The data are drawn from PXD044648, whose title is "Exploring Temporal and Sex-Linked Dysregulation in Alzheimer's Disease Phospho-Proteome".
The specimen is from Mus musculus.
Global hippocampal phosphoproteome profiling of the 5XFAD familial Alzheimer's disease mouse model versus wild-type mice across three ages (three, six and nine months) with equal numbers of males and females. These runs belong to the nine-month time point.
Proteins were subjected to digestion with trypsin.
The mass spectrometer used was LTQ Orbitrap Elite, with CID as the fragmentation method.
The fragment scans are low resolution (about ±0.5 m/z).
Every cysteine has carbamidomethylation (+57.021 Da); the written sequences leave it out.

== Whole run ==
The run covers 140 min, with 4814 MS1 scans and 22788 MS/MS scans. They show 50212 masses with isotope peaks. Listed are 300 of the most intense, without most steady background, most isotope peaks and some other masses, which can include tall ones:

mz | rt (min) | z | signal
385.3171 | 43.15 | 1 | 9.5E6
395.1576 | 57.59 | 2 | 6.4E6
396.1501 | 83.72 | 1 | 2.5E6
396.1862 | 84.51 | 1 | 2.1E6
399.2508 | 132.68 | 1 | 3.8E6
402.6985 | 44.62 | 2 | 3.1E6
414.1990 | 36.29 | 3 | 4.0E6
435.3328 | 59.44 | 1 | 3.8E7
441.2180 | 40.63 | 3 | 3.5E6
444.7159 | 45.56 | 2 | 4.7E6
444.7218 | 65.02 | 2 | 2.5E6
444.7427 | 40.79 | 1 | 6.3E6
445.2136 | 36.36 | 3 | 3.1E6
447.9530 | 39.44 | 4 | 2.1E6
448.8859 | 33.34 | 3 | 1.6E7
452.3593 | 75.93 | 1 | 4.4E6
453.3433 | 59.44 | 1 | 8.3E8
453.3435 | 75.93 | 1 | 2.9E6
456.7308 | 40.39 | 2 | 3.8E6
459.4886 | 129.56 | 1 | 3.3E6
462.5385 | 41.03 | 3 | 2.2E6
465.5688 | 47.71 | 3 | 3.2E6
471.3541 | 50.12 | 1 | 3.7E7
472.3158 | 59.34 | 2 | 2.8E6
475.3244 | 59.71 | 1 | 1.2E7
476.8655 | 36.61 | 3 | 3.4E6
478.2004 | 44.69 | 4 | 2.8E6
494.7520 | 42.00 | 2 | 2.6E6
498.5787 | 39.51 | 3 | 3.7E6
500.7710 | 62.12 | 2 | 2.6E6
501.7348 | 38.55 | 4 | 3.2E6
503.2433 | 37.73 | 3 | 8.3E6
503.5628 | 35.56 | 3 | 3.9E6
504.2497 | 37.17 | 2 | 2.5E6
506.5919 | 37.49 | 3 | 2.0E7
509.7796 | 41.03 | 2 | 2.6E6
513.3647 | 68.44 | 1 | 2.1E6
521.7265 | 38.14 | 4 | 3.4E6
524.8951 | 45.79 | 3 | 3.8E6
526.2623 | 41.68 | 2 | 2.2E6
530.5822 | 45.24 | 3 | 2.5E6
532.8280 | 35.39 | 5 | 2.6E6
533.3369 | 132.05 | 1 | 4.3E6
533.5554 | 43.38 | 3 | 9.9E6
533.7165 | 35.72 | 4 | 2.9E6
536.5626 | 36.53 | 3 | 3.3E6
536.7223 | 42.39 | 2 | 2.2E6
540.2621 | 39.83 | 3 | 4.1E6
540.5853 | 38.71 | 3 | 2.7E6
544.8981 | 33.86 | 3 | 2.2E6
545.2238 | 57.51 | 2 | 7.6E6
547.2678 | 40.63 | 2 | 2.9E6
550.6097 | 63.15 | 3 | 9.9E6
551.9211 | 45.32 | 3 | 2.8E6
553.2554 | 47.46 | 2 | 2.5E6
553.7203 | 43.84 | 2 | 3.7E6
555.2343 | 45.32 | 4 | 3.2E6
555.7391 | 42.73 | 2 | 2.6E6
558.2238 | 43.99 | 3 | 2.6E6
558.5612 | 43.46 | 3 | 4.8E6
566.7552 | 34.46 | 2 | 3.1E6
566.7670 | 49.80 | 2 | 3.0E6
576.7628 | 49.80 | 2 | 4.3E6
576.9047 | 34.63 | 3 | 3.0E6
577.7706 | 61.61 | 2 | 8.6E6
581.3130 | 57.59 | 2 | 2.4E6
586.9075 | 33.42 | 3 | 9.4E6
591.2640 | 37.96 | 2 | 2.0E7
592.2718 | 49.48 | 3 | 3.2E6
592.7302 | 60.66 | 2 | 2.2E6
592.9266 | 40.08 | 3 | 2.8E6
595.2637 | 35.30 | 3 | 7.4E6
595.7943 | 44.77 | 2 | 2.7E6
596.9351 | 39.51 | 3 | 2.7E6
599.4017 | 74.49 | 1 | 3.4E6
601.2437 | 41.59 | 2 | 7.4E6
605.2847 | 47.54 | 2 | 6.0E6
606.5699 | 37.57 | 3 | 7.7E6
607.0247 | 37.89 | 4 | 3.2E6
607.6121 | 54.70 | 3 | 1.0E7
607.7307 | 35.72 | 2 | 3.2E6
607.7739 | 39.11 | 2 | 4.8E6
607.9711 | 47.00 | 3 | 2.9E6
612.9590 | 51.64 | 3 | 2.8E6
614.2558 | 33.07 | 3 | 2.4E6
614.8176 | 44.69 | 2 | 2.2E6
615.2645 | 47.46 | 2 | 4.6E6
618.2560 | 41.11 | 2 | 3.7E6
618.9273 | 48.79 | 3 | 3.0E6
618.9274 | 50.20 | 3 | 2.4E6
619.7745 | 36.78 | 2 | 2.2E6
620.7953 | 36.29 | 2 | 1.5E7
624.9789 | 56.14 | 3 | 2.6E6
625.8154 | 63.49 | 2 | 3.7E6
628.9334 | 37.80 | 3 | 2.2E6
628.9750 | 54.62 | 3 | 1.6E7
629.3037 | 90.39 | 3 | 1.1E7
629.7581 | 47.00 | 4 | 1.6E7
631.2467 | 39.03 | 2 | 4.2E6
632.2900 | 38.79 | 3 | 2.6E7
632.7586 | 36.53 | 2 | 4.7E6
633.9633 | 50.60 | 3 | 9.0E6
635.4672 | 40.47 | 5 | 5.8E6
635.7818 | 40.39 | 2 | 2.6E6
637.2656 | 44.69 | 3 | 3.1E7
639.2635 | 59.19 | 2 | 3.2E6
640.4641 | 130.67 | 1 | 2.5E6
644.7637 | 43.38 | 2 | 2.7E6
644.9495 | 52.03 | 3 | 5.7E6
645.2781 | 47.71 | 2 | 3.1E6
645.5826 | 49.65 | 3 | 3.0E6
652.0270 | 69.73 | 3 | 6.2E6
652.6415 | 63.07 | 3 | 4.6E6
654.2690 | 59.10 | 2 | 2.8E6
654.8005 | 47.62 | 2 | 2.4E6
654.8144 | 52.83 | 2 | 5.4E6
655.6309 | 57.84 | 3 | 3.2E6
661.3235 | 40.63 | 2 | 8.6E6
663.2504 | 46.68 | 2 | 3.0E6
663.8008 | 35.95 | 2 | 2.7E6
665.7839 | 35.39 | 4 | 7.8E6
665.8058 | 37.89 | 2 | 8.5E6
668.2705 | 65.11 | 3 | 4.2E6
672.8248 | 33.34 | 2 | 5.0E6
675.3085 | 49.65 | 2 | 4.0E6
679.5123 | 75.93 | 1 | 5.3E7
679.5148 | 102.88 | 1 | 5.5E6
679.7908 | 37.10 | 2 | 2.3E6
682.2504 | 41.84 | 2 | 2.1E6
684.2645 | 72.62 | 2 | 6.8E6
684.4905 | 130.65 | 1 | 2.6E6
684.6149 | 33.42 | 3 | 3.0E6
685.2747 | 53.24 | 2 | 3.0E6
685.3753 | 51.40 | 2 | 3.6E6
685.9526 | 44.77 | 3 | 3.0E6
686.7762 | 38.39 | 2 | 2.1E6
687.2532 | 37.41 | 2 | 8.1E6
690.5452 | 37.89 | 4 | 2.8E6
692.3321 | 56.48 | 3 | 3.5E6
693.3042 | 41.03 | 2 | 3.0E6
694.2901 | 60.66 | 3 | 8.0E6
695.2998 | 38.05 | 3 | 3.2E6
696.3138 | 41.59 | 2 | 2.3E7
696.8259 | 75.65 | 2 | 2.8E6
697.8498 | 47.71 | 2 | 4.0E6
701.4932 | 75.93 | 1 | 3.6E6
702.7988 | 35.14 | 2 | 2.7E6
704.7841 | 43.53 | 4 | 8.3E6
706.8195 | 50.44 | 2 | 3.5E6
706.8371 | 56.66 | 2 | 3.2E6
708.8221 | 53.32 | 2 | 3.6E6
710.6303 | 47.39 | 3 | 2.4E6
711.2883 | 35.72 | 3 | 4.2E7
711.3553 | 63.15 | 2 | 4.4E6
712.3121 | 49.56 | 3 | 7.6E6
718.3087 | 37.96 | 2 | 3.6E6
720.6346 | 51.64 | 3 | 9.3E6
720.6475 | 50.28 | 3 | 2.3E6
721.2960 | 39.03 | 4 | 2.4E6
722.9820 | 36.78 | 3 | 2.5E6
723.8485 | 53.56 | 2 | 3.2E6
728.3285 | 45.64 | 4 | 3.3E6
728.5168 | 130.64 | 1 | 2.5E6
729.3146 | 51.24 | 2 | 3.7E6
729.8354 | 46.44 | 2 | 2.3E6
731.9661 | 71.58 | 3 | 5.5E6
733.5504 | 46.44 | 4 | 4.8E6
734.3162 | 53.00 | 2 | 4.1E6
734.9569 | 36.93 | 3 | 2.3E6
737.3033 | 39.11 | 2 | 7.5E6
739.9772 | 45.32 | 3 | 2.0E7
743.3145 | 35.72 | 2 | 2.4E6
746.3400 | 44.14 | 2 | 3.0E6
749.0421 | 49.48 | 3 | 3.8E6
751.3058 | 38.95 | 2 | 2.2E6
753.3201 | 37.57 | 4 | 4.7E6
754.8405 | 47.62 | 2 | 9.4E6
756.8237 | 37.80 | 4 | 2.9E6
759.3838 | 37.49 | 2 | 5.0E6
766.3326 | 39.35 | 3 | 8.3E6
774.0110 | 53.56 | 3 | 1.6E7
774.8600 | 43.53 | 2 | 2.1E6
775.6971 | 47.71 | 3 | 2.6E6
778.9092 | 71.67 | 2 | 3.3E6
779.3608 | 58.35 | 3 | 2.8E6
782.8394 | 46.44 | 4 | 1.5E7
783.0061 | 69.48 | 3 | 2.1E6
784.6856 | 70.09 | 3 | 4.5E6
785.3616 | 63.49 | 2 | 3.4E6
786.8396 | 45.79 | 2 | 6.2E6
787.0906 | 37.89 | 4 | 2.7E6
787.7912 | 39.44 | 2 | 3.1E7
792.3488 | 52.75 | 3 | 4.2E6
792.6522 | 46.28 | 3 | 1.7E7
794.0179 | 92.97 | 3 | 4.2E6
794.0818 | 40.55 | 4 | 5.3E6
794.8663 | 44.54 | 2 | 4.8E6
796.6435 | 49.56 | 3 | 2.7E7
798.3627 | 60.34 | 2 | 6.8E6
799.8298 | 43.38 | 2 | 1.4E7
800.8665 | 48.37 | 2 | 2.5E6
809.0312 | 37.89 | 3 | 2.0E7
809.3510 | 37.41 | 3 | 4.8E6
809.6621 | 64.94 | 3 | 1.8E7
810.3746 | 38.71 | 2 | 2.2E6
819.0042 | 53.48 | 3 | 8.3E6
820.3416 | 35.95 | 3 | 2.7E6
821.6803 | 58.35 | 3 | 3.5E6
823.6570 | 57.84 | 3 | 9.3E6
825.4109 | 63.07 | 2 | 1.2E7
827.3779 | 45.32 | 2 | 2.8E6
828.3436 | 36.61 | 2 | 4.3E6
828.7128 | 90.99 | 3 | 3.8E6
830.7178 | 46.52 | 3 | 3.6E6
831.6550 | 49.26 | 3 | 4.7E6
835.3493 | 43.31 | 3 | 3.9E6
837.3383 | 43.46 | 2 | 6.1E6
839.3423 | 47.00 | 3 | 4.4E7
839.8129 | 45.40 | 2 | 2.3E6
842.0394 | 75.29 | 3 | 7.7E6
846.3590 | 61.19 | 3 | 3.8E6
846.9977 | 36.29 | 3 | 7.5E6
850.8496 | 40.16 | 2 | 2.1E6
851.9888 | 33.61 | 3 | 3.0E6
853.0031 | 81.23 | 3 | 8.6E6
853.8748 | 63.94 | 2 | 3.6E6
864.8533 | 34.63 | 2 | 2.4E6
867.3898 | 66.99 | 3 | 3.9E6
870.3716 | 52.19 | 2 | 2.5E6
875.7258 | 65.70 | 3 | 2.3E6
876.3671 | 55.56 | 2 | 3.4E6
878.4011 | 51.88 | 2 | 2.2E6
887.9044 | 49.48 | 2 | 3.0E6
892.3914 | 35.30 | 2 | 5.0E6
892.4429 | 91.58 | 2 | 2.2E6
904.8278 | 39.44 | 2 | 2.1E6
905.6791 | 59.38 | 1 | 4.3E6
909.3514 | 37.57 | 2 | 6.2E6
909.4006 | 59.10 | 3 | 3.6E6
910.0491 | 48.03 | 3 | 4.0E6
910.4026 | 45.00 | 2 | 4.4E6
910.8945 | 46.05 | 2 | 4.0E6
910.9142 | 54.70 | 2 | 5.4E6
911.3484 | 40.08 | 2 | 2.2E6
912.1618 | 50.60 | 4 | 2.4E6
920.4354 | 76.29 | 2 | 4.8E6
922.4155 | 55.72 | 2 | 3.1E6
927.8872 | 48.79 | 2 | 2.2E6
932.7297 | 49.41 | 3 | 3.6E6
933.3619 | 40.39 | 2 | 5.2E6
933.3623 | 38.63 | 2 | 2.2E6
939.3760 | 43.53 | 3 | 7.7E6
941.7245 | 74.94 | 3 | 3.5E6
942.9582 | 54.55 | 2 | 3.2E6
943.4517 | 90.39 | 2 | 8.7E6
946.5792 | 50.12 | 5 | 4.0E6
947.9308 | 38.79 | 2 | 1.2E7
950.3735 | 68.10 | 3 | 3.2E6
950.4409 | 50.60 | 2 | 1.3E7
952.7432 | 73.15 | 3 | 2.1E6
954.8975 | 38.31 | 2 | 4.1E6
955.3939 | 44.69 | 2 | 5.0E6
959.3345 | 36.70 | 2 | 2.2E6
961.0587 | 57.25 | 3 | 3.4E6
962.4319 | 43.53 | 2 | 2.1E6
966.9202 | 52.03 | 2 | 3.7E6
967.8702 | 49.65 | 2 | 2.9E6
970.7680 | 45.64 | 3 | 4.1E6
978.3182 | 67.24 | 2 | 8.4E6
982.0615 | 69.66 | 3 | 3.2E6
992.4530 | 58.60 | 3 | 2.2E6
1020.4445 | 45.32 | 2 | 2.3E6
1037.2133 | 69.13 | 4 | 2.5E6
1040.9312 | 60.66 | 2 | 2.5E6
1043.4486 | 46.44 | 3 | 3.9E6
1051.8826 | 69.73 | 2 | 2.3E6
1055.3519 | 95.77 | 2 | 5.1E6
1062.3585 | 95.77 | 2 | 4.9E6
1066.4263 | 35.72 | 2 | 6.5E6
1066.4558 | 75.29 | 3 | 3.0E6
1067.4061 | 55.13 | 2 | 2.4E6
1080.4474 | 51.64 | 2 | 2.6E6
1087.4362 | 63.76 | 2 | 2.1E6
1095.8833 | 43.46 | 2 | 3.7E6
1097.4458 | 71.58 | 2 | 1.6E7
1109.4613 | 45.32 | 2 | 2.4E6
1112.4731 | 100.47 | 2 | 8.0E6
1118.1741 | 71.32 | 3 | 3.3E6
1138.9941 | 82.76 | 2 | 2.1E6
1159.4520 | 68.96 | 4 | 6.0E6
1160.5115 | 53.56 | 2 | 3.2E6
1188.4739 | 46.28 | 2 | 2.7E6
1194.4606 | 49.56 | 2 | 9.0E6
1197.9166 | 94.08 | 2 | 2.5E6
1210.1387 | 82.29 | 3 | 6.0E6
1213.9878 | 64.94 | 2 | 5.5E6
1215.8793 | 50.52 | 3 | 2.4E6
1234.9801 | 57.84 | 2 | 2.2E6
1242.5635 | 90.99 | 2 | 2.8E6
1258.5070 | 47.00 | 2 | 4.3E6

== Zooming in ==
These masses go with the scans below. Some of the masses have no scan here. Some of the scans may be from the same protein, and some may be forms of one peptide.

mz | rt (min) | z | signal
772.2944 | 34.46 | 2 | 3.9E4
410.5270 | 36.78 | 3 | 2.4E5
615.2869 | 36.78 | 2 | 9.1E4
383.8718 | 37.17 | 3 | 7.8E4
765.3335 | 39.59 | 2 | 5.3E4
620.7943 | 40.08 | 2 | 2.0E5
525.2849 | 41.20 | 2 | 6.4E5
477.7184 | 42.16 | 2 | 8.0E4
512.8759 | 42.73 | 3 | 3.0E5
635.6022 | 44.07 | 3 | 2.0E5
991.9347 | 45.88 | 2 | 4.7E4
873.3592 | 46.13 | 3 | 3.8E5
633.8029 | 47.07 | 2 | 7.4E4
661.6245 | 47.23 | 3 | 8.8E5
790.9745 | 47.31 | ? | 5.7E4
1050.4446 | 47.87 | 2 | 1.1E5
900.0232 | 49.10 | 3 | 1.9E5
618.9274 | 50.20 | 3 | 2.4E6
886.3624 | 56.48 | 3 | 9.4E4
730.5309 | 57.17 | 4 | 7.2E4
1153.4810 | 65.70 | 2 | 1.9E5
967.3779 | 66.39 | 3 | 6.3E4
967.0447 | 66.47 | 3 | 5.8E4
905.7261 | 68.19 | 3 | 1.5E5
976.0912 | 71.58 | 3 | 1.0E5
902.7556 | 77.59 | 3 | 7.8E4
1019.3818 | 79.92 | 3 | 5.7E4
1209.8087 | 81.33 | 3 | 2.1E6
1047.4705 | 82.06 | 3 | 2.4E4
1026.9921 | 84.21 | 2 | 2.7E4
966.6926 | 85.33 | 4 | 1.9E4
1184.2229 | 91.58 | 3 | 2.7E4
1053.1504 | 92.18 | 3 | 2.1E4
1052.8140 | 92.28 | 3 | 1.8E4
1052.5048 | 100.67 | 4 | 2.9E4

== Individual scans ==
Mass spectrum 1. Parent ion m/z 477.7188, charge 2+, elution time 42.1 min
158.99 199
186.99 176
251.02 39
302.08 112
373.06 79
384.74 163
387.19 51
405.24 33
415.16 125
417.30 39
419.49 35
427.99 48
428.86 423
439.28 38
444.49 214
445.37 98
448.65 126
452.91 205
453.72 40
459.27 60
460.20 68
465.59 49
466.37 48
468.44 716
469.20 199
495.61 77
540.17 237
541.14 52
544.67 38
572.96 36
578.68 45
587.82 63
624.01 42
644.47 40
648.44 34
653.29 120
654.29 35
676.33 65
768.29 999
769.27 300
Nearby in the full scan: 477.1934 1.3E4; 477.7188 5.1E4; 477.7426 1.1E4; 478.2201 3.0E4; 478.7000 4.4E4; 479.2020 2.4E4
Fragment assignments:
m/z 373.06: y3
m/z 540.17: y4
m/z 653.29: y5
m/z 768.29: y6
m/z 384.74: y6^2+
m/z 186.99: b2
m/z 302.08: b3
m/z 415.16: b4
m/z 158.99: a2
m/z 387.19: a4
m/z 428.86: precursor-H3PO4^2+
m/z 468.44: precursor-H2O^2+
m/z 541.14: y4 isotope
m/z 654.29: y5 isotope
m/z 769.27: y6 isotope
Possible identities:
1. SVDIS[Phospho]PTR - 0.90
2. SVDISPT[Phospho]R - 0.05
These differ only in where the modification sits.

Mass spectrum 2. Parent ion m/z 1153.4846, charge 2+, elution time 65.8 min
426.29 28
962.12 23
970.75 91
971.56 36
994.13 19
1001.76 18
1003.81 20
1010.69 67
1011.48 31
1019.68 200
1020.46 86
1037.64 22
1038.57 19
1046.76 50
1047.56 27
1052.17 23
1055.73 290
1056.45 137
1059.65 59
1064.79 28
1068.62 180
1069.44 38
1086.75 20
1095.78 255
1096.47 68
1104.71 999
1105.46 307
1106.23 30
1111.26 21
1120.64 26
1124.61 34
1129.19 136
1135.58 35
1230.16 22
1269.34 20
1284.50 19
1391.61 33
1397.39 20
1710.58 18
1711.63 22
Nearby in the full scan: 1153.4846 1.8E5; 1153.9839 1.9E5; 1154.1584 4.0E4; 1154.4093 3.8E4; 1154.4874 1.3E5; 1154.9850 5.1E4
Fragment assignments:
m/z 1269.34: y10
m/z 1710.58: y15
m/z 1068.62: y19^2+
m/z 1037.64: b11
m/z 1124.61: b12
m/z 1052.17: b19^2+
m/z 1284.50: y11-H3PO4
m/z 970.75: y18-H3PO4^2+
m/z 1059.65: y19-H2O^2+
m/z 1096.47: a12
m/z 1019.68: b11-H2O or y19-H3PO4^2+
m/z 1104.71: precursor-H3PO4^2+
m/z 1711.63: y15 isotope
Possible identities:
1. AVPNVDAGSIISDT[Phospho]ERS[Phospho]DDGK - 0.55
2. AVPNVDAGSIIS[Phospho]DTERS[Phospho]DDGK - 0.25
3. AVPNVDAGSIIS[Phospho]DT[Phospho]ERSDDGK - 0.10
These differ only in where the modification sits.

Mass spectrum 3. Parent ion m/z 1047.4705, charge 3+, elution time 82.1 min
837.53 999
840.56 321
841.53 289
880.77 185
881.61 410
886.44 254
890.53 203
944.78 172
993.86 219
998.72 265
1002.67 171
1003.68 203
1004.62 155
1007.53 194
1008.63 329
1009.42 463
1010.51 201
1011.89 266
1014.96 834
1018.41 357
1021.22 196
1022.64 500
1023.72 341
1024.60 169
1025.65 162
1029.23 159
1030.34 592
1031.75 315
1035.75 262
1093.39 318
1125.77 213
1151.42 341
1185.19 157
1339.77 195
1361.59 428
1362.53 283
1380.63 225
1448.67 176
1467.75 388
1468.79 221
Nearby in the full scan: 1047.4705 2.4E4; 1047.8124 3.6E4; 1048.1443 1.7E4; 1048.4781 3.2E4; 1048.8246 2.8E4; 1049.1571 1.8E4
Fragment assignments:
m/z 886.44: y8
m/z 1030.34: y10
m/z 1361.59: y13
m/z 1448.67: y14
m/z 837.53: y16^2+
m/z 880.77: y17^2+
m/z 944.78: y19^2+
m/z 1009.42: y20^2+
m/z 1151.42: y22^2+
m/z 840.56: b8
m/z 1380.63: b13
m/z 1467.75: b14
m/z 890.53: b17^2+
m/z 1014.96: precursor-H3PO4^3+
m/z 1362.53: y13 isotope
m/z 1468.79: b14 isotope
Possible identities:
1. KPSLVSDLPWEGASPQSPSFSGSEDSGS[Phospho]PK - 0.55
2. KPSLVSDLPWEGASPQSPSFSGSEDS[Phospho]GSPK - 0.15
3. KPSLVSDLPWEGASPQSPSFSGS[Phospho]EDSGSPK - 0.15
These differ only in where the modification sits.

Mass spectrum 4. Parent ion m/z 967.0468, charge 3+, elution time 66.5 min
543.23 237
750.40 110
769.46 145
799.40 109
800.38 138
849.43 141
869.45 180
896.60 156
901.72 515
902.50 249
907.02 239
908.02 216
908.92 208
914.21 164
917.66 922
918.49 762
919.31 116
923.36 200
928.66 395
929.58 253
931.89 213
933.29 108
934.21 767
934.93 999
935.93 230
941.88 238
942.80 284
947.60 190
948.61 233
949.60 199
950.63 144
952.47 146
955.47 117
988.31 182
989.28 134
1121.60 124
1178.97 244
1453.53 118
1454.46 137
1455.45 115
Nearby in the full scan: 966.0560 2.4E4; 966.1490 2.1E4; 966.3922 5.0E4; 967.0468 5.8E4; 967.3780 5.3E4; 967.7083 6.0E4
Fragment assignments:
m/z 543.23: y5
m/z 988.31: y9
m/z 750.40: b12^2+
m/z 849.43: b14^2+
m/z 907.02: b15^2+
m/z 1121.60: b19^2+
m/z 934.21: precursor-H3PO4^3+
m/z 989.28: y9 isotope
Possible identities:
1. YDS[Phospho]DGEKS[Phospho]DDNLVVDVSNEDPSSPR - 0.70
2. Y[Phospho]DS[Phospho]DGEKSDDNLVVDVSNEDPSSPR - 0.15
These differ only in where the modification sits.

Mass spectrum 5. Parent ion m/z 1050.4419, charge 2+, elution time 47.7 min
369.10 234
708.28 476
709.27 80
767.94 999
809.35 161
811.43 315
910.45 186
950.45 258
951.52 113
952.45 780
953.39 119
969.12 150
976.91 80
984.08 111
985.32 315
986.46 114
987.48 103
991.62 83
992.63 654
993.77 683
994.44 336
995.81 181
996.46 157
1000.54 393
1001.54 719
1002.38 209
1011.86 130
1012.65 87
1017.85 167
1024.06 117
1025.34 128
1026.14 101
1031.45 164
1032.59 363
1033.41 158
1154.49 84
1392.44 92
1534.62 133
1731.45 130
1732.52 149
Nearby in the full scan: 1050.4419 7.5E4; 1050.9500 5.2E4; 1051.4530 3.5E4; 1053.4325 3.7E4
Fragment assignments:
m/z 369.10: y3
m/z 708.28: y6
m/z 809.35: y7
m/z 1154.49: y11
m/z 1534.62: y15
m/z 767.94: y15^2+
m/z 811.43: y16^2+
m/z 910.45: y18^2+
m/z 993.77: y19^2+
m/z 1392.44: b14
m/z 1731.45: b17
m/z 985.32: b10-H2O
m/z 1001.54: precursor-H3PO4^2+
m/z 709.27: y6 isotope
m/z 986.46: b10-H2O isotope
m/z 1732.52: b17 isotope
Possible identities:
1. [Acetyl]-AS[Phospho]PTSPGPEGGACTPQNPPR - 0.75
2. [Acetyl]-ASPTS[Phospho]PGPEGGACTPQNPPR - 0.10
These differ only in where the modification sits.

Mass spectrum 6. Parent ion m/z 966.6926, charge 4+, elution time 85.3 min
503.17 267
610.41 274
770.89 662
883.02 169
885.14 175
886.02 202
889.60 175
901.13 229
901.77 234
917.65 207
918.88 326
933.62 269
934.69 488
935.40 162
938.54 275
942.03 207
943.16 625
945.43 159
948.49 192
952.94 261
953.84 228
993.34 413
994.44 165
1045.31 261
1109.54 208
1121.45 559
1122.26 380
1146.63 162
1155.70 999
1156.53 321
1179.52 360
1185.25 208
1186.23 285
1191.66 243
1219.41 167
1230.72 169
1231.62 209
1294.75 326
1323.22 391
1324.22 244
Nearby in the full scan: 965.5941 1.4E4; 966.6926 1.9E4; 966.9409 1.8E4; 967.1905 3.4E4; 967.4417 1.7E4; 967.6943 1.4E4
Fragment assignments:
m/z 993.34: y8
m/z 1219.41: y10
m/z 610.41: y10^2+
m/z 1155.70: y21^2+
m/z 770.89: y21^3+
m/z 503.17: b4
m/z 1230.72: b23^2+
m/z 1294.75: b24^2+
m/z 1323.22: b25^2+
m/z 1146.63: y21-H2O^2+
m/z 952.94: b18-H2O^2+
m/z 1186.23: b22-H2O^2+
m/z 1121.45: y10-H3PO4 or y31^3+
m/z 994.44: y8 isotope
Possible identities:
1. YEPIPFSASMNESTPTGITDHIAQGPEPNLEES[Phospho]PK - 0.60

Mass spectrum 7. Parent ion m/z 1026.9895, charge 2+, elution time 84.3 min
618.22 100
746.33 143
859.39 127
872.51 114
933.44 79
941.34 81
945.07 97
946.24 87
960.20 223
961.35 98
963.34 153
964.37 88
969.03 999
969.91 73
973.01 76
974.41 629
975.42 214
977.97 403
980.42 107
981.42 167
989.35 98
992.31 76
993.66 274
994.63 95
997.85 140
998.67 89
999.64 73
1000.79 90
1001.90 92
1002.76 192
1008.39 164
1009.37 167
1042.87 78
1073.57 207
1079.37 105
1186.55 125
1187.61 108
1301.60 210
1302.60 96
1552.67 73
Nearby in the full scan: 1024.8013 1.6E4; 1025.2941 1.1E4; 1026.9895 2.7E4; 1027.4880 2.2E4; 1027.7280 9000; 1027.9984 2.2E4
Fragment assignments:
m/z 618.22: y5
m/z 746.33: y6
m/z 859.39: y7
m/z 974.41: y8
m/z 1073.57: y9
m/z 1186.55: y10
m/z 1301.60: y11
m/z 980.42: b9
m/z 1079.37: b10
m/z 989.35: y17-H2O^2+
m/z 981.42: b10-H3PO4
m/z 977.97: precursor-H3PO4^2+
m/z 975.42: y8 isotope
m/z 1187.61: y10 isotope
m/z 1302.60: y11 isotope
Possible identities:
1. GPETS[Phospho]SLDLVDIQTQLEK - 0.40
2. GPETSS[Phospho]LDLVDIQTQLEK - 0.30
3. GPET[Phospho]SSLDLVDIQTQLEK - 0.20
These differ only in where the modification sits.

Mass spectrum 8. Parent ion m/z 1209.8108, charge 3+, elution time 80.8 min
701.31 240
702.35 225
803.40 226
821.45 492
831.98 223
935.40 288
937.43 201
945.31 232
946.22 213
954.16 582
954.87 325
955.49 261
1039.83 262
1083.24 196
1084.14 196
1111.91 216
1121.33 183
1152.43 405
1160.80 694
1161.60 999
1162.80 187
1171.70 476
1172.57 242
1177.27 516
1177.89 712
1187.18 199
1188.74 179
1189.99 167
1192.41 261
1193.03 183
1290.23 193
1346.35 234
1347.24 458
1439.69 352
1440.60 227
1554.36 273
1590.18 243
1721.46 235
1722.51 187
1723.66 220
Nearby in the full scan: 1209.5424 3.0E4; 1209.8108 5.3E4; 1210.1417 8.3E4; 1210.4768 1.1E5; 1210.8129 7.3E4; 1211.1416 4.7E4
Fragment assignments:
m/z 821.45: y7
m/z 935.40: y8
m/z 831.98: y17^2+
m/z 954.16: y19^2+
m/z 1039.83: y21^2+
m/z 1083.24: y22^2+
m/z 1346.35: y26^2+
m/z 1554.36: y29^2+
m/z 937.43: b8
m/z 1721.46: b15
m/z 1347.24: b26^2+
m/z 1121.33: b10-H3PO4
m/z 803.40: y16^2+ or y7-H2O
m/z 1177.27: precursor-H3PO4^3+
m/z 1722.51: b15 isotope
Possible identities:
1. GQTYATEWS[Phospho]DDESGNPFGGNEANGGANPFEDDAK - 0.50
2. GQTYATEWSDDES[Phospho]GNPFGGNEANGGANPFEDDAK - 0.20
3. GQTYAT[Phospho]EWSDDESGNPFGGNEANGGANPFEDDAK - 0.05
4. GQT[Phospho]YATEWSDDESGNPFGGNEANGGANPFEDDAK - 0.05
These differ only in where the modification sits.

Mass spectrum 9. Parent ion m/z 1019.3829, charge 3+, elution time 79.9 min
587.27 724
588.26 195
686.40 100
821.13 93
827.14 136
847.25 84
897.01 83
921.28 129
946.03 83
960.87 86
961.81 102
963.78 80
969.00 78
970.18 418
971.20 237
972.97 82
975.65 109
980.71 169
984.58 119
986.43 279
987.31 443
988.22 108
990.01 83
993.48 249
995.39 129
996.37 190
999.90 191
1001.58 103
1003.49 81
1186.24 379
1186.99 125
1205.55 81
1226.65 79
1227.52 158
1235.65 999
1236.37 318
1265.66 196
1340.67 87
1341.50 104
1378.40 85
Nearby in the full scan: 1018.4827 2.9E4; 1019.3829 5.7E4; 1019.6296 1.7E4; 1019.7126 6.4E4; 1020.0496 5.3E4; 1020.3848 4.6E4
Fragment assignments:
m/z 587.27: y5
m/z 686.40: y6
m/z 960.87: y16^2+
m/z 1340.67: y23^2+
m/z 1378.40: b12
m/z 1186.24: b20^2+
m/z 1235.65: b21^2+
m/z 986.43: b17-H3PO4^2+
m/z 1226.65: b21-H2O^2+
m/z 821.13: b7 or b14^2+
m/z 588.26: y5 isotope
Possible identities:
1. CDTSNNEEEGELFDFDS[Phospho]GDEVPEADR - 0.80
2. CDTS[Phospho]NNEEEGELFDFDSGDEVPEADR - 0.05
These differ only in where the modification sits.

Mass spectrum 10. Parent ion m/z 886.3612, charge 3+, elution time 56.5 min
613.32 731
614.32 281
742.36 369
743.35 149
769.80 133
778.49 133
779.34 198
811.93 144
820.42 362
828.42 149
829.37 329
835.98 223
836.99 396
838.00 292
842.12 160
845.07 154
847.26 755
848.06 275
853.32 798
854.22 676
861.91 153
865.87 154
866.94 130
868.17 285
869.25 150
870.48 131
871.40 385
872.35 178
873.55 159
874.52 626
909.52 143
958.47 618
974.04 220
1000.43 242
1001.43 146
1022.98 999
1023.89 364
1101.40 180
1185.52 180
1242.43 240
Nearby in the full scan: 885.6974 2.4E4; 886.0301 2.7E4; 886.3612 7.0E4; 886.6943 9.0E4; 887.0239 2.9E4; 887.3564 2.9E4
Fragment assignments:
m/z 613.32: y5
m/z 742.36: y6
m/z 871.40: y7
m/z 1000.43: y8
m/z 829.37: b13^2+
m/z 958.47: b15^2+
m/z 1022.98: b16^2+
m/z 769.80: b12-H2O^2+
m/z 820.42: b13-H2O^2+
m/z 845.07: b14-H3PO4^2+
m/z 909.52: b15-H3PO4^2+
m/z 974.04: b16-H3PO4^2+
m/z 1101.40: y9 or y18-H2O^2+
m/z 1185.52: b19^2+ or y10-NH3
m/z 1242.43: b10-H3PO4 or b20^2+
m/z 853.32: precursor-H3PO4^3+
m/z 614.32: y5 isotope
m/z 743.35: y6 isotope
m/z 872.35: y7 isotope
m/z 1001.43: y8 isotope
Possible identities:
1. YHHVNS[Phospho]YDEDDTTEEEPVEIR - 0.60
2. YHHVNSY[Phospho]DEDDTTEEEPVEIR - 0.10
3. YHHVNSYDEDDT[Phospho]TEEEPVEIR - 0.10
These differ only in where the modification sits.

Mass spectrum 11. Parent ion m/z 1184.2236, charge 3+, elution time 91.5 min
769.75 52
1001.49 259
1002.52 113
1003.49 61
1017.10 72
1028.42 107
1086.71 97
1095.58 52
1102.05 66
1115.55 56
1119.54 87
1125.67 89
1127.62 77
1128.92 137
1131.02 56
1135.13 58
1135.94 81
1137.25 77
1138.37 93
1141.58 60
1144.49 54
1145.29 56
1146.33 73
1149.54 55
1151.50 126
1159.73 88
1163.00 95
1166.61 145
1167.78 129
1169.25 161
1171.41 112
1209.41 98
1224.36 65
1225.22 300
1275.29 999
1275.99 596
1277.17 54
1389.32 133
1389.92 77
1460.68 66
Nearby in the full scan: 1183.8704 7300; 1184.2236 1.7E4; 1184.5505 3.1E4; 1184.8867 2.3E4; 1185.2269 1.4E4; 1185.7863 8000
Fragment assignments: no ion series assigned
Possible identities: unassigned

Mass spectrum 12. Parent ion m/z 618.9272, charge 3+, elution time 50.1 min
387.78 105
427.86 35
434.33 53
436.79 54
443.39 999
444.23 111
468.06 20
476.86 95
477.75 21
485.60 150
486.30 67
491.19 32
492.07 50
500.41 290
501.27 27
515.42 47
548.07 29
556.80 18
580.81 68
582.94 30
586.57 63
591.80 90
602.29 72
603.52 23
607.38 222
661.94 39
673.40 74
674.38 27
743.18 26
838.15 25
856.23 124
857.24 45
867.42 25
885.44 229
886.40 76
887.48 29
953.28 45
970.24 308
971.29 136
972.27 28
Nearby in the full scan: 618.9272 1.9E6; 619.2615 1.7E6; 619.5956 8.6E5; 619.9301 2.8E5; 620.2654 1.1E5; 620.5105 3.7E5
Fragment assignments:
m/z 515.42: y5
m/z 602.29: y6
m/z 673.40: y7
m/z 885.44: y9
m/z 443.39: y9^2+
m/z 500.41: y10^2+
m/z 743.18: b6
m/z 856.23: b7
m/z 970.24: b8
m/z 485.60: b8^2+
m/z 867.42: y9-H2O
m/z 953.28: b8-NH3
m/z 436.79: b8-H3PO4^2+
m/z 476.86: b8-H2O^2+
m/z 674.38: y7 isotope
m/z 857.24: b7 isotope
m/z 886.40: y9 isotope
m/z 971.29: b8 isotope
Possible identities:
1. S[Phospho]HSS[Phospho]PSLNPDASPVTAK - 0.40
2. SHS[Phospho]S[Phospho]PSLNPDASPVTAK - 0.30
3. S[Phospho]HS[Phospho]SPSLNPDASPVTAK - 0.10
4. SHSS[Phospho]PS[Phospho]LNPDASPVTAK - 0.05
These differ only in where the modification sits.

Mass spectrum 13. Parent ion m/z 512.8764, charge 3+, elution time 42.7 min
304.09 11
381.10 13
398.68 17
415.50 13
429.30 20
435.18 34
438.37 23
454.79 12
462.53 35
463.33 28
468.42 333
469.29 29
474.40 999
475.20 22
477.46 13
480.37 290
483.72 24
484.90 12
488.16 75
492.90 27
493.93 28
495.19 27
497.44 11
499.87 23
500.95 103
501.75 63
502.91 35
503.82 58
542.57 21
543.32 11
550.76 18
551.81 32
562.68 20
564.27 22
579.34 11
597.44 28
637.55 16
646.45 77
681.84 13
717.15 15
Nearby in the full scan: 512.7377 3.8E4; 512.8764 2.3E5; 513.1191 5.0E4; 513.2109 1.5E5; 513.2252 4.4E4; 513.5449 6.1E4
Fragment assignments:
m/z 435.18: y3
m/z 564.27: y4
m/z 551.81: b10^2+
m/z 438.37: b9-H3PO4^2+
m/z 480.37: precursor-H3PO4^3+
Possible identities:
1. EHLGPGSS[Phospho]QEMER - 0.70
2. EHLGPGS[Phospho]SQEMER - 0.25
These differ only in where the modification sits.

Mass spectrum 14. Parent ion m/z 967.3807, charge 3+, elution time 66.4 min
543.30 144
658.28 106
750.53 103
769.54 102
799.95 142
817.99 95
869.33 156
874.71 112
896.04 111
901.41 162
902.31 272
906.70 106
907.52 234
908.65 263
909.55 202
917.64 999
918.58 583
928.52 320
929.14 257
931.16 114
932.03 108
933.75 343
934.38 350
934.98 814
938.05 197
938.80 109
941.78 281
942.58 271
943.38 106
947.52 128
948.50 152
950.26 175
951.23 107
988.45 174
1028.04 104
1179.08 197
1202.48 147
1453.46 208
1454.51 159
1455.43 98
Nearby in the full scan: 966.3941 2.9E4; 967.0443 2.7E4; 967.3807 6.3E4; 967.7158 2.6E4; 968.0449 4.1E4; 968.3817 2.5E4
Fragment assignments:
m/z 543.30: y5
m/z 658.28: y6
m/z 901.41: y8
m/z 988.45: y9
m/z 1202.48: y11
m/z 874.71: y23^3+
m/z 750.53: b12^2+
m/z 799.95: b13^2+
m/z 1028.04: y19-H3PO4^2+
m/z 947.52: b16-H2O^2+
m/z 906.70: b15^2+ or y24-H2O^3+
m/z 934.38: precursor-H3PO4^3+
Possible identities:
1. YDS[Phospho]DGEKS[Phospho]DDNLVVDVSNEDPSSPR via the M+1 peak - 0.80
2. Y[Phospho]DSDGEKS[Phospho]DDNLVVDVSNEDPSSPR via the M+1 peak - 0.05
These differ only in where the modification sits.

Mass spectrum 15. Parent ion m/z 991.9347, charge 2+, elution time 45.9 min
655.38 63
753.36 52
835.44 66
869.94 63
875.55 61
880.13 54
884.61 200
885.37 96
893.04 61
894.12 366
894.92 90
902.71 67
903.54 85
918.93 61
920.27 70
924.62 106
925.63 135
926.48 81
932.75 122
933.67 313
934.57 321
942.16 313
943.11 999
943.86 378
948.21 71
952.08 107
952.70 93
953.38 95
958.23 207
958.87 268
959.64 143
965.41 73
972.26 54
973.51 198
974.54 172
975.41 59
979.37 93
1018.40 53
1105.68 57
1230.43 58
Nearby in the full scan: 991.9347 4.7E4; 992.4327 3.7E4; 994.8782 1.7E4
Fragment assignments:
m/z 753.36: y7
m/z 965.41: y9
m/z 884.61: y16^2+
m/z 1018.40: b9
m/z 1230.43: b11
m/z 655.38: y7-H3PO4
m/z 835.44: y16-H3PO4^2+
m/z 920.27: b9-H3PO4
m/z 869.94: b17-H3PO4^2+
m/z 943.11: precursor-H3PO4^2+
Possible identities:
1. KSHSS[Phospho]PSLNPDAS[Phospho]PVTAK - 0.25
2. KSHSSPS[Phospho]LNPDAS[Phospho]PVTAK - 0.10
3. KSHS[Phospho]SPSLNPDAS[Phospho]PVTAK - 0.10
These differ only in where the modification sits.

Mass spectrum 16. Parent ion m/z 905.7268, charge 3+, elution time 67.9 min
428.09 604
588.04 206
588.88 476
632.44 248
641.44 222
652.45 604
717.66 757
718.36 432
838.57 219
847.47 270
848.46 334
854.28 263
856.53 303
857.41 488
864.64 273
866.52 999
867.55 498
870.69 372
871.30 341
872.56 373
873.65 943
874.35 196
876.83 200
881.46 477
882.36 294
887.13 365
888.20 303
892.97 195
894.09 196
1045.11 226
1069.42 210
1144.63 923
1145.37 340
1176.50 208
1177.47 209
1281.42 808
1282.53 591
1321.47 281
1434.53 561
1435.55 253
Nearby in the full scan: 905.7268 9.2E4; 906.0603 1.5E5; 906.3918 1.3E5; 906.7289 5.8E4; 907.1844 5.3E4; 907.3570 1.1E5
Fragment assignments:
m/z 428.09: y5
m/z 588.04: y6
m/z 1069.42: y10
m/z 1281.42: y12
m/z 1177.47: b11
m/z 1321.47: b13
m/z 1434.53: b14
m/z 872.56: b17^2+
m/z 1144.63: b21^2+
m/z 652.45: b13-H2O^2+
m/z 717.66: b14^2+ or b15-H3PO4^2+
m/z 1282.53: y12 isotope
m/z 1435.55: b14 isotope
Possible identities:
1. VDLAGS[Phospho]PEQEASGLPDPQQQCPPGAS - 0.60

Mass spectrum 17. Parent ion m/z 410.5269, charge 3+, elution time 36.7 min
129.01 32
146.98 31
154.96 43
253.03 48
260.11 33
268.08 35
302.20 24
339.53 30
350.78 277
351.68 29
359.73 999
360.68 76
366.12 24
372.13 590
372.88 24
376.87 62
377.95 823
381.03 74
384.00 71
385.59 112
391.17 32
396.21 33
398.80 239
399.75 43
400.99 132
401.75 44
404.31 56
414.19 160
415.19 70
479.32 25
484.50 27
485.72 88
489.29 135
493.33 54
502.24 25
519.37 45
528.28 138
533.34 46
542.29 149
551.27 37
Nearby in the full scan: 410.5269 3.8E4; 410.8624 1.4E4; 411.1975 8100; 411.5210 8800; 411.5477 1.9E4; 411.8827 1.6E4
Fragment assignments:
m/z 146.98: y1
m/z 260.11: y2
m/z 414.19: y4
m/z 372.13: y9^3+
m/z 253.03: b2
m/z 485.72: b8^2+
m/z 542.29: b9^2+
m/z 391.17: b3-H2O
m/z 359.73: b6-H3PO4^2+
m/z 493.33: b9-H3PO4^2+
m/z 489.29: y8^2+ or b4-NH3
m/z 377.95: precursor-H3PO4^3+
Possible identities:
1. DHRPET[Phospho]PGIK - 0.90

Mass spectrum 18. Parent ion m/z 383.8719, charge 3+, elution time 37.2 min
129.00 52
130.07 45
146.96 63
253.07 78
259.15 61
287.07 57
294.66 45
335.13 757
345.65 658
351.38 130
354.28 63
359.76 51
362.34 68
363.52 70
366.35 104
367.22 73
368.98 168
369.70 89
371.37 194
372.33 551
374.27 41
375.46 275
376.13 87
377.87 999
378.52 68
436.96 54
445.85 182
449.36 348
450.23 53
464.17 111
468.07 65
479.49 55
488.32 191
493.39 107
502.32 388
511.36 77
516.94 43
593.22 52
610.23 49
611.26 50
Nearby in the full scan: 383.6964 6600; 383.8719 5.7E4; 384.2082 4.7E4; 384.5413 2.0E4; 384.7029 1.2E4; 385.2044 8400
Relative to scan 17, the neutral mass is about 79.97 Da lighter. The peaks in common include scan 17's b2. Shifted by that mass, divided by the ion's charge: that scan's b8^2+ to 445.85, b9^2+ to 502.32, y9^3+ to 345.65.
Fragment assignments:
m/z 371.37: y7^2+
m/z 449.36: y8^2+
m/z 345.65: y9^3+
m/z 253.07: b2
m/z 368.98: b6^2+
m/z 445.85: b8^2+
m/z 502.32: b9^2+
m/z 335.13: b9^3+
m/z 488.32: b4-H2O
m/z 493.39: b9-H2O^2+
m/z 377.87: precursor-H2O^3+
Possible identities:
1. DHRPETPGIK - 0.99

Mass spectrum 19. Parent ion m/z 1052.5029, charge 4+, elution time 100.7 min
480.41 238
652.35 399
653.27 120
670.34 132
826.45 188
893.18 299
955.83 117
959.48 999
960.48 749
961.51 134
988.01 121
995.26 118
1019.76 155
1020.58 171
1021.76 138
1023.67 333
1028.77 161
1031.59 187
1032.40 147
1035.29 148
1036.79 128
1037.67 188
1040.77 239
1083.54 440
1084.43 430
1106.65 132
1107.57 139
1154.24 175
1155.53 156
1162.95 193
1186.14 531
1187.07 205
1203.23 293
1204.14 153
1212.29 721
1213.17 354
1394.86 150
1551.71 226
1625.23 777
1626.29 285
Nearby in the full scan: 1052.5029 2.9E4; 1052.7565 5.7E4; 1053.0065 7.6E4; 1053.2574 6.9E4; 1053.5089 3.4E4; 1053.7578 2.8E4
Fragment assignments:
m/z 652.35: y5
m/z 959.48: y8
m/z 480.41: y8^2+
m/z 893.18: y17^2+
m/z 826.45: b7
m/z 1040.77: b19^2+
m/z 1212.29: b22^2+
m/z 1551.71: b30^2+
m/z 1625.23: b31^2+
m/z 955.83: b18-H3PO4^2+
m/z 1031.59: b19-H2O^2+
m/z 1162.95: b22-H3PO4^2+
m/z 1203.23: b22-H2O^2+
m/z 1106.65: y9 or b21-H3PO4^2+
m/z 1155.53: b10 or b21^2+
m/z 653.27: y5 isotope
m/z 960.48: y8 isotope
Possible identities:
1. SQQQKPEEEAVSSSQS[Phospho]PTATEIPGPLGSGLM[Oxidation]PPLPFFNK - 0.30
2. SQQQKPEEEAVS[Phospho]SSQSPTATEIPGPLGSGLM[Oxidation]PPLPFFNK - 0.05
3. SQQQKPEEEAVSSS[Phospho]QSPTATEIPGPLGSGLM[Oxidation]PPLPFFNK - 0.05
4. SQQQKPEEEAVSS[Phospho]SQSPTATEIPGPLGSGLM[Oxidation]PPLPFFNK - 0.05
These differ only in where the modification sits.

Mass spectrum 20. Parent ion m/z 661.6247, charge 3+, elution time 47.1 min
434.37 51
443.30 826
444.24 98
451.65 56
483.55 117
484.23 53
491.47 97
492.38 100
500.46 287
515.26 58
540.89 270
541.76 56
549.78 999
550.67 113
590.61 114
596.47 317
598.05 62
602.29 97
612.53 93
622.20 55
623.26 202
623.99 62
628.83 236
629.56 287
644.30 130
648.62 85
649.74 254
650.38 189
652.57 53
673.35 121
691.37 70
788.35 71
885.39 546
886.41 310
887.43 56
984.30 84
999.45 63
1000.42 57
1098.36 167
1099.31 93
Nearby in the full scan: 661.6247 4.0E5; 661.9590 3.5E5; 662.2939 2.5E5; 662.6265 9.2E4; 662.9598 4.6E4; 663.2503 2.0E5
Fragment assignments:
m/z 515.26: y5
m/z 602.29: y6
m/z 673.35: y7
m/z 788.35: y8
m/z 885.39: y9
m/z 443.30: y9^2+
m/z 999.45: y10
m/z 500.46: y10^2+
m/z 648.62: y13^2+
m/z 984.30: b8
m/z 1098.36: b9
m/z 549.78: b9^2+
m/z 598.05: b10^2+
m/z 691.37: b12^2+
m/z 434.37: y9-H2O^2+
m/z 540.89: b9-H2O^2+
m/z 886.41: y9 isotope
m/z 1099.31: b9 isotope
Possible identities:
1. KS[Phospho]HSS[Phospho]PSLNPDASPVTAK - 0.40
2. KSHS[Phospho]S[Phospho]PSLNPDASPVTAK - 0.30
3. KS[Phospho]HS[Phospho]SPSLNPDASPVTAK - 0.10
4. KSHSS[Phospho]PS[Phospho]LNPDASPVTAK - 0.05
These differ only in where the modification sits.

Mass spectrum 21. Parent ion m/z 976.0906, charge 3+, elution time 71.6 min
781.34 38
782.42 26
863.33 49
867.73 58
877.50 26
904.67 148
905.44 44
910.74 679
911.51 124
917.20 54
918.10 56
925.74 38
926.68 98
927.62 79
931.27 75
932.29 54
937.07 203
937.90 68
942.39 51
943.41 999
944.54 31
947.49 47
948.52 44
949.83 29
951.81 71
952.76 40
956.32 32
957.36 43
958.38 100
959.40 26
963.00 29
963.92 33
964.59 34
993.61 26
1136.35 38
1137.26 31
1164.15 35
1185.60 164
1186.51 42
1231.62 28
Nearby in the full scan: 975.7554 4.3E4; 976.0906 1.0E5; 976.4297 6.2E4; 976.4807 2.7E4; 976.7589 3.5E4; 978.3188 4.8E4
Fragment assignments: no ion series assigned
Possible identities: no confident match

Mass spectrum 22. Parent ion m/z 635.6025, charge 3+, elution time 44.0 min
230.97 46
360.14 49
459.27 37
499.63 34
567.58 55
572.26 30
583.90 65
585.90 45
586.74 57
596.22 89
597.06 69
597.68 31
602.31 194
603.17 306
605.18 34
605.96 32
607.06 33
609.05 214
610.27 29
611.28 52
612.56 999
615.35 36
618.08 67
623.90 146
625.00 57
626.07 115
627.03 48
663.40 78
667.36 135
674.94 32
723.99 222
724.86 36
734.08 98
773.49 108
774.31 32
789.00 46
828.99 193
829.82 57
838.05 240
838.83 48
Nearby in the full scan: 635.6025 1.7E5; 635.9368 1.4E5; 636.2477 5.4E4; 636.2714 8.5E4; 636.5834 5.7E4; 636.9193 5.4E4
Fragment assignments:
m/z 626.07: y5
m/z 583.90: y11^2+
m/z 667.36: y12^2+
m/z 723.99: y13^2+
m/z 773.49: y14^2+
m/z 838.05: y15^2+
m/z 602.31: y16^3+
m/z 230.97: b2
m/z 360.14: b3
m/z 459.27: b4
m/z 572.26: b5
m/z 615.35: y6-H3PO4
m/z 674.94: y13-H3PO4^2+
m/z 789.00: y15-H3PO4^2+
m/z 828.99: y15-H2O^2+
m/z 603.17: precursor-H3PO4^3+
m/z 627.03: y5 isotope
Possible identities:
1. TEEVLS[Phospho]PDGSPSKS[Phospho]PSK - 0.40
2. TEEVLSPDGS[Phospho]PSKS[Phospho]PSK - 0.15
3. TEEVLS[Phospho]PDGSPSKSPS[Phospho]K - 0.10
4. TEEVLS[Phospho]PDGS[Phospho]PSKSPSK - 0.10
These differ only in where the modification sits.

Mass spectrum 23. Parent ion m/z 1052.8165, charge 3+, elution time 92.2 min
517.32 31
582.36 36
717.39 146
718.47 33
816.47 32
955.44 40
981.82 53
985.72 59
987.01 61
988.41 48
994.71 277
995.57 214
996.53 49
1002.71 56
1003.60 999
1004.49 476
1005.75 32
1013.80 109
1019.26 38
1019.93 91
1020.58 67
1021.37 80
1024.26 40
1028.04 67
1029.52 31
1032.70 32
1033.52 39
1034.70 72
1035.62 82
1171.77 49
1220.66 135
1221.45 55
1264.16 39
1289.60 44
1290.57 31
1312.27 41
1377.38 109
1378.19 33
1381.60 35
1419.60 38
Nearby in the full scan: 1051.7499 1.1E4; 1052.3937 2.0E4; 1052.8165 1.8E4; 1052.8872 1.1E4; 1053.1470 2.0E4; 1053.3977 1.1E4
Fragment assignments:
m/z 517.32: y4
m/z 717.39: y6
m/z 816.47: y7
m/z 1002.71: y9
m/z 1003.60: y18^2+
m/z 1381.60: b12
m/z 1220.66: b22^2+
m/z 1264.16: b23^2+
m/z 1377.38: b25^2+
m/z 994.71: y18-H2O^2+
m/z 1171.77: b22-H3PO4^2+
m/z 718.47: y6 isotope
Possible identities:
1. S[Phospho]QAIVNQNSETELMLEGDDDAVSLLQEK - 0.60
2. SQAIVNQNS[Phospho]ETELMLEGDDDAVSLLQEK - 0.25
3. SQAIVNQNSET[Phospho]ELMLEGDDDAVSLLQEK - 0.05
These differ only in where the modification sits.

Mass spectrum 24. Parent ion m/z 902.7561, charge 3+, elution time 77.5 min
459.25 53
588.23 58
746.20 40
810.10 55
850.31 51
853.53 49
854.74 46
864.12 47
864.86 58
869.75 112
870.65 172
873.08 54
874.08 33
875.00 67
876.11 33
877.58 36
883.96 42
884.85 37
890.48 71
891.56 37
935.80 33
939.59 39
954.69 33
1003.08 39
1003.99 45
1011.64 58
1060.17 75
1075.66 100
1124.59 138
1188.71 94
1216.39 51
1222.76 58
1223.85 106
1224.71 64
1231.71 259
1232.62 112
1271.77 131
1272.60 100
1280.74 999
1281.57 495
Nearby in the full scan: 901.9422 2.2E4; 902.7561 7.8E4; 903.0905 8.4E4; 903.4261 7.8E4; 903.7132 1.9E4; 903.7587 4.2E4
Fragment assignments:
m/z 459.25: y4
m/z 588.23: y5
m/z 875.00: b15^2+
m/z 939.59: b16^2+
m/z 1060.17: b18^2+
m/z 1124.59: b19^2+
m/z 1188.71: b20^2+
m/z 1223.85: b21^2+
m/z 1280.74: b22^2+
m/z 954.69: b17-H3PO4^2+
m/z 1075.66: b19-H3PO4^2+
m/z 1231.71: b22-H3PO4^2+
m/z 1271.77: b22-H2O^2+
Possible identities:
1. RVPS[Phospho]PVSSEDDLQEEEQLEQAIK - 0.70
2. RVPSPVS[Phospho]SEDDLQEEEQLEQAIK - 0.15
3. RVPSPVSS[Phospho]EDDLQEEEQLEQAIK - 0.15
These differ only in where the modification sits.

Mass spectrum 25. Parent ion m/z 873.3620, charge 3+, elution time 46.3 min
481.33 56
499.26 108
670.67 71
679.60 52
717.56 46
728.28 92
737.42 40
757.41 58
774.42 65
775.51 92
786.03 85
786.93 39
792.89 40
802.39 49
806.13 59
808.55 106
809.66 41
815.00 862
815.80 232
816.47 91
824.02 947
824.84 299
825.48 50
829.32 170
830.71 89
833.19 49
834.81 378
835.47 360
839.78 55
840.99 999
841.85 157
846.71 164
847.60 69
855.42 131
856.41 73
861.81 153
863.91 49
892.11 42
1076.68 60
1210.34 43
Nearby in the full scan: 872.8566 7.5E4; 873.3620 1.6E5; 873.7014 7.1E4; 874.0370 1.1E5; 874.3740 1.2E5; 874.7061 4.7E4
Fragment assignments:
m/z 717.56: y8
m/z 1076.68: y20^2+
m/z 830.71: y24^3+
m/z 835.47: b9
m/z 829.32: y9-NH3
m/z 840.99: precursor-H3PO4^3+
Possible identities:
1. KAGPLGGSS[Phospho]YEEEEEEEGGGGGERK - 0.40
2. KAGPLGGS[Phospho]SYEEEEEEEGGGGGERK - 0.40
3. KAGPLGGSSY[Phospho]EEEEEEEGGGGGERK - 0.05
These differ only in where the modification sits.

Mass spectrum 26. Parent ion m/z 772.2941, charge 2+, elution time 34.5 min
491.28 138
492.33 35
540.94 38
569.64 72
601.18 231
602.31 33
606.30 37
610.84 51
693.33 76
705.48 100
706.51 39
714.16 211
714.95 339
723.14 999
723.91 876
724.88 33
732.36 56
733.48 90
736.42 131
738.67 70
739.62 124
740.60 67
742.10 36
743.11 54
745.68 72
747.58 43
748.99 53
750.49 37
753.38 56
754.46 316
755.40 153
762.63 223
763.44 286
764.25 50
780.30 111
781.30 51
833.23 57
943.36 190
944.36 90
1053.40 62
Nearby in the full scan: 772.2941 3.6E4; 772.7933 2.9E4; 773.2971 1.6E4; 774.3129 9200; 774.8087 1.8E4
Fragment assignments:
m/z 491.28: y4
m/z 606.30: y5
m/z 693.33: y6
m/z 780.30: y7
m/z 943.36: y8
m/z 540.94: y9^2+
m/z 601.18: b5
m/z 1053.40: b9
m/z 610.84: y11-H3PO4^2+
m/z 753.38: b7-H3PO4
m/z 833.23: b7-H2O
m/z 723.14: precursor-H3PO4^2+
m/z 763.44: precursor-H2O^2+
m/z 492.33: y4 isotope
m/z 602.31: b5 isotope
m/z 781.30: y7 isotope
m/z 944.36: y8 isotope
Possible identities:
1. [Gln->pyro-Glu]-QNT[Phospho]GHYSSDNTTR - 0.99

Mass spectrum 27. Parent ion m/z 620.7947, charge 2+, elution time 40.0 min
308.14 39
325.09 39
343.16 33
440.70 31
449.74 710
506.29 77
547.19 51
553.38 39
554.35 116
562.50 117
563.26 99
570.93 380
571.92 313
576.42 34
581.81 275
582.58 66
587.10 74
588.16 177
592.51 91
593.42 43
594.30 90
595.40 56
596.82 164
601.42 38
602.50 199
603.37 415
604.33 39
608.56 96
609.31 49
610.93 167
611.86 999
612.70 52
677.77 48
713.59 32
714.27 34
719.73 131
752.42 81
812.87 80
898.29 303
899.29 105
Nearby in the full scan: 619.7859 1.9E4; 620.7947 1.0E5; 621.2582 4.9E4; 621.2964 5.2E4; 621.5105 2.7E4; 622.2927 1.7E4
Fragment assignments:
m/z 547.19: y5
m/z 714.27: y6
m/z 898.29: y8
m/z 449.74: y8^2+
m/z 506.29: y9^2+
m/z 343.16: b3
m/z 325.09: b3-H2O
m/z 611.86: precursor-H2O^2+
m/z 899.29: y8 isotope
Possible identities:
1. QTLPSS[Phospho]PTTTK - 0.75
2. QTLPSSPTT[Phospho]TK - 0.10
3. QTLPSSPTTT[Phospho]K - 0.05
4. QTLPSSPT[Phospho]TTK - 0.05
These differ only in where the modification sits.

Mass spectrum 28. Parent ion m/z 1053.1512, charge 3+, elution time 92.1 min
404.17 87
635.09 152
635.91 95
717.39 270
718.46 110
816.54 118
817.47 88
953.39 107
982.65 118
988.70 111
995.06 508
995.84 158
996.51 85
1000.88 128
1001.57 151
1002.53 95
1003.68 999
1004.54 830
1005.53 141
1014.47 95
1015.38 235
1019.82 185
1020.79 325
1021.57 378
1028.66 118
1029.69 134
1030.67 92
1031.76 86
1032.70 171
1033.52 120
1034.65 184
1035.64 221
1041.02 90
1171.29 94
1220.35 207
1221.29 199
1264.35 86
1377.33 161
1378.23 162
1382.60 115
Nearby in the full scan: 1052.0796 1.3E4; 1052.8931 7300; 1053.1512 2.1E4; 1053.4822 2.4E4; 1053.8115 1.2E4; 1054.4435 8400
Fragment assignments:
m/z 404.17: y3
m/z 717.39: y6
m/z 816.54: y7
m/z 953.39: y17^2+
m/z 1003.68: y18^2+
m/z 1264.35: b23^2+
m/z 1377.33: b25^2+
m/z 1171.29: b21^2+ or b22-H3PO4^2+
m/z 718.46: y6 isotope
Possible identities:
1. S[Phospho]QAIVNQNSETELMLEGDDDAVSLLQEK via the M+1 peak - 0.40
2. SQAIVNQNS[Phospho]ETELMLEGDDDAVSLLQEK via the M+1 peak - 0.10
These differ only in where the modification sits.

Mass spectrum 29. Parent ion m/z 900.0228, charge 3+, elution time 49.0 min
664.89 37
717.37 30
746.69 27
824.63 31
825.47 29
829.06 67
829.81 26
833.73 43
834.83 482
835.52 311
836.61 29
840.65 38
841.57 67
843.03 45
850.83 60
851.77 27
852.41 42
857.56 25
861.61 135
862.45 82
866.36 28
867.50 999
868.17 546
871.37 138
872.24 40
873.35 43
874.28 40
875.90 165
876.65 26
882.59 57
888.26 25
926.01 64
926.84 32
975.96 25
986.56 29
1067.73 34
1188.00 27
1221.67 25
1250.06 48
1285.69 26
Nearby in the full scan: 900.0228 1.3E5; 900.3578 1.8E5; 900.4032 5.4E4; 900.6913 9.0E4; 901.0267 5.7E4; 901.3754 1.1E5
Fragment assignments:
m/z 717.37: y8
m/z 975.96: y17^2+
m/z 1221.67: y22^2+
m/z 1250.06: y23^2+
m/z 1285.69: y24^2+
m/z 867.50: precursor-H3PO4^3+
Possible identities:
1. KAGPLGGS[Phospho]S[Phospho]YEEEEEEEGGGGGERK - 0.60
2. KAGPLGGS[Phospho]SY[Phospho]EEEEEEEGGGGGERK - 0.20
3. KAGPLGGSS[Phospho]Y[Phospho]EEEEEEEGGGGGERK - 0.05
These differ only in where the modification sits.

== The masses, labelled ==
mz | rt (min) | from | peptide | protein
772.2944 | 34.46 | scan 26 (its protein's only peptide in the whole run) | [Gln->pyro-Glu]-QNT[Phospho]GHYSSDNTTR | Tmeff2 (rests on one peptide)
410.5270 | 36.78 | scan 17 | DHRPET[Phospho]PGIK | Psd3
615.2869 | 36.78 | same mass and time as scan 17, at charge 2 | DHRPET[Phospho]PGIK | Psd3
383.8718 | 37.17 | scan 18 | DHRPETPGIK | Psd3
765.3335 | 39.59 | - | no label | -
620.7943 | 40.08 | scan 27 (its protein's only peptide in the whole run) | QTLPSS[Phospho]PTTTK (site uncertain) | Nova1 (rests on one peptide)
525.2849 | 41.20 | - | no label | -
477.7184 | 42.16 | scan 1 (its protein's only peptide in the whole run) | SVDIS[Phospho]PTR (site uncertain) | Frmd4a (rests on one peptide)
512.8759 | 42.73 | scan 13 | EHLGPGSS[Phospho]QEMER (site uncertain) | Scg2
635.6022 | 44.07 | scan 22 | TEEVLS[Phospho]PDGSPSKS[Phospho]PSK (only a guess) | Add3, if the peptide is right
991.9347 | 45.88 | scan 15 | KSHSS[Phospho]PSLNPDAS[Phospho]PVTAK (only a guess) | Psd3, if the peptide is right
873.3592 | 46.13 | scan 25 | KAGPLGGSS[Phospho]YEEEEEEEGGGGGERK (site uncertain) | Nectin1
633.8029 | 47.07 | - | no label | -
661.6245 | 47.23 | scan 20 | KS[Phospho]HSS[Phospho]PSLNPDASPVTAK (site uncertain) | Psd3
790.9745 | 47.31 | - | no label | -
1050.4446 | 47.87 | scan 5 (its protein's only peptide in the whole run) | [Acetyl]-AS[Phospho]PTSPGPEGGACTPQNPPR (site uncertain) | Ank2 (rests on one peptide)
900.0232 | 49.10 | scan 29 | KAGPLGGS[Phospho]S[Phospho]YEEEEEEEGGGGGERK (site uncertain) | Nectin1
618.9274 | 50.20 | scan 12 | S[Phospho]HSS[Phospho]PSLNPDASPVTAK (site uncertain) | Psd3
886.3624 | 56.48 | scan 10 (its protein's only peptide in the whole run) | YHHVNS[Phospho]YDEDDTTEEEPVEIR (site uncertain) | Mast1 (rests on one peptide)
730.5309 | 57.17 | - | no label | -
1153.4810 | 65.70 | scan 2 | AVPNVDAGSIISDT[Phospho]ERS[Phospho]DDGK (site uncertain) | Nbea
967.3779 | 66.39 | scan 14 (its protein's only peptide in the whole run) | YDS[Phospho]DGEKS[Phospho]DDNLVVDVSNEDPSSPR via the M+1 peak (site uncertain) | Tle4 (rests on one peptide)
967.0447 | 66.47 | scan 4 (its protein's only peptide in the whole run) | YDS[Phospho]DGEKS[Phospho]DDNLVVDVSNEDPSSPR (site uncertain) | Tle4 (rests on one peptide)
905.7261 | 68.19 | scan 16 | VDLAGS[Phospho]PEQEASGLPDPQQQCPPGAS (uncertain) | Gpsm1, if the peptide is right
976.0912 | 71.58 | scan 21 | no label | -
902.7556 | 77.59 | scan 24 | RVPS[Phospho]PVSSEDDLQEEEQLEQAIK (site uncertain) | Scg2
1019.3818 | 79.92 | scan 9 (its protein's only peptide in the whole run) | CDTSNNEEEGELFDFDS[Phospho]GDEVPEADR (site uncertain) | Arhgef10 (rests on one peptide)
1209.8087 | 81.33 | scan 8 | GQTYATEWS[Phospho]DDESGNPFGGNEANGGANPFEDDAK (site uncertain) | Pacsin1
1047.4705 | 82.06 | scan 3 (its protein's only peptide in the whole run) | KPSLVSDLPWEGASPQSPSFSGSEDSGS[Phospho]PK (site uncertain) | Sntb2 (rests on one peptide)
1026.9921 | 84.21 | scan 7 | GPETS[Phospho]SLDLVDIQTQLEK (site uncertain) | Pex5l
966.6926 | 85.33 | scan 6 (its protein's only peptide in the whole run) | YEPIPFSASMNESTPTGITDHIAQGPEPNLEES[Phospho]PK (uncertain) | Ociad1, if the peptide is right (rests on one peptide)
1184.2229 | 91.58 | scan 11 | no label | -
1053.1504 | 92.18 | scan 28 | S[Phospho]QAIVNQNSETELMLEGDDDAVSLLQEK via the M+1 peak (only a guess) | Nbea, if the peptide is right
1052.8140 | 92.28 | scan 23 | S[Phospho]QAIVNQNSETELMLEGDDDAVSLLQEK (site uncertain) | Nbea
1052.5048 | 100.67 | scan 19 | SQQQKPEEEAVSSSQS[Phospho]PTATEIPGPLGSGLM[Oxidation]PPLPFFNK (only a guess) | Rtn1, if the peptide is right

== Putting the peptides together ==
- Scans 2 and 23: 2 peptides of Neurobeachin (Nbea, Q9EPN1). These scans cover residues 1241-1261 and 2106-2133 of its 2936 residues. Scan 28 may belong here too.
- Scans 12, 17, 18 and 20: 3 peptides of PH and SEC7 domain-containing protein 3 (Psd3, Q2PFD7). These scans cover residues 997-1014 and 1024-1033 of its 1037 residues. Scan 15 may belong here too.
- Scans 13 and 24: 2 peptides of Secretogranin-2 (Scg2, Q03517). These scans cover residues 526-561 of its 617 residues.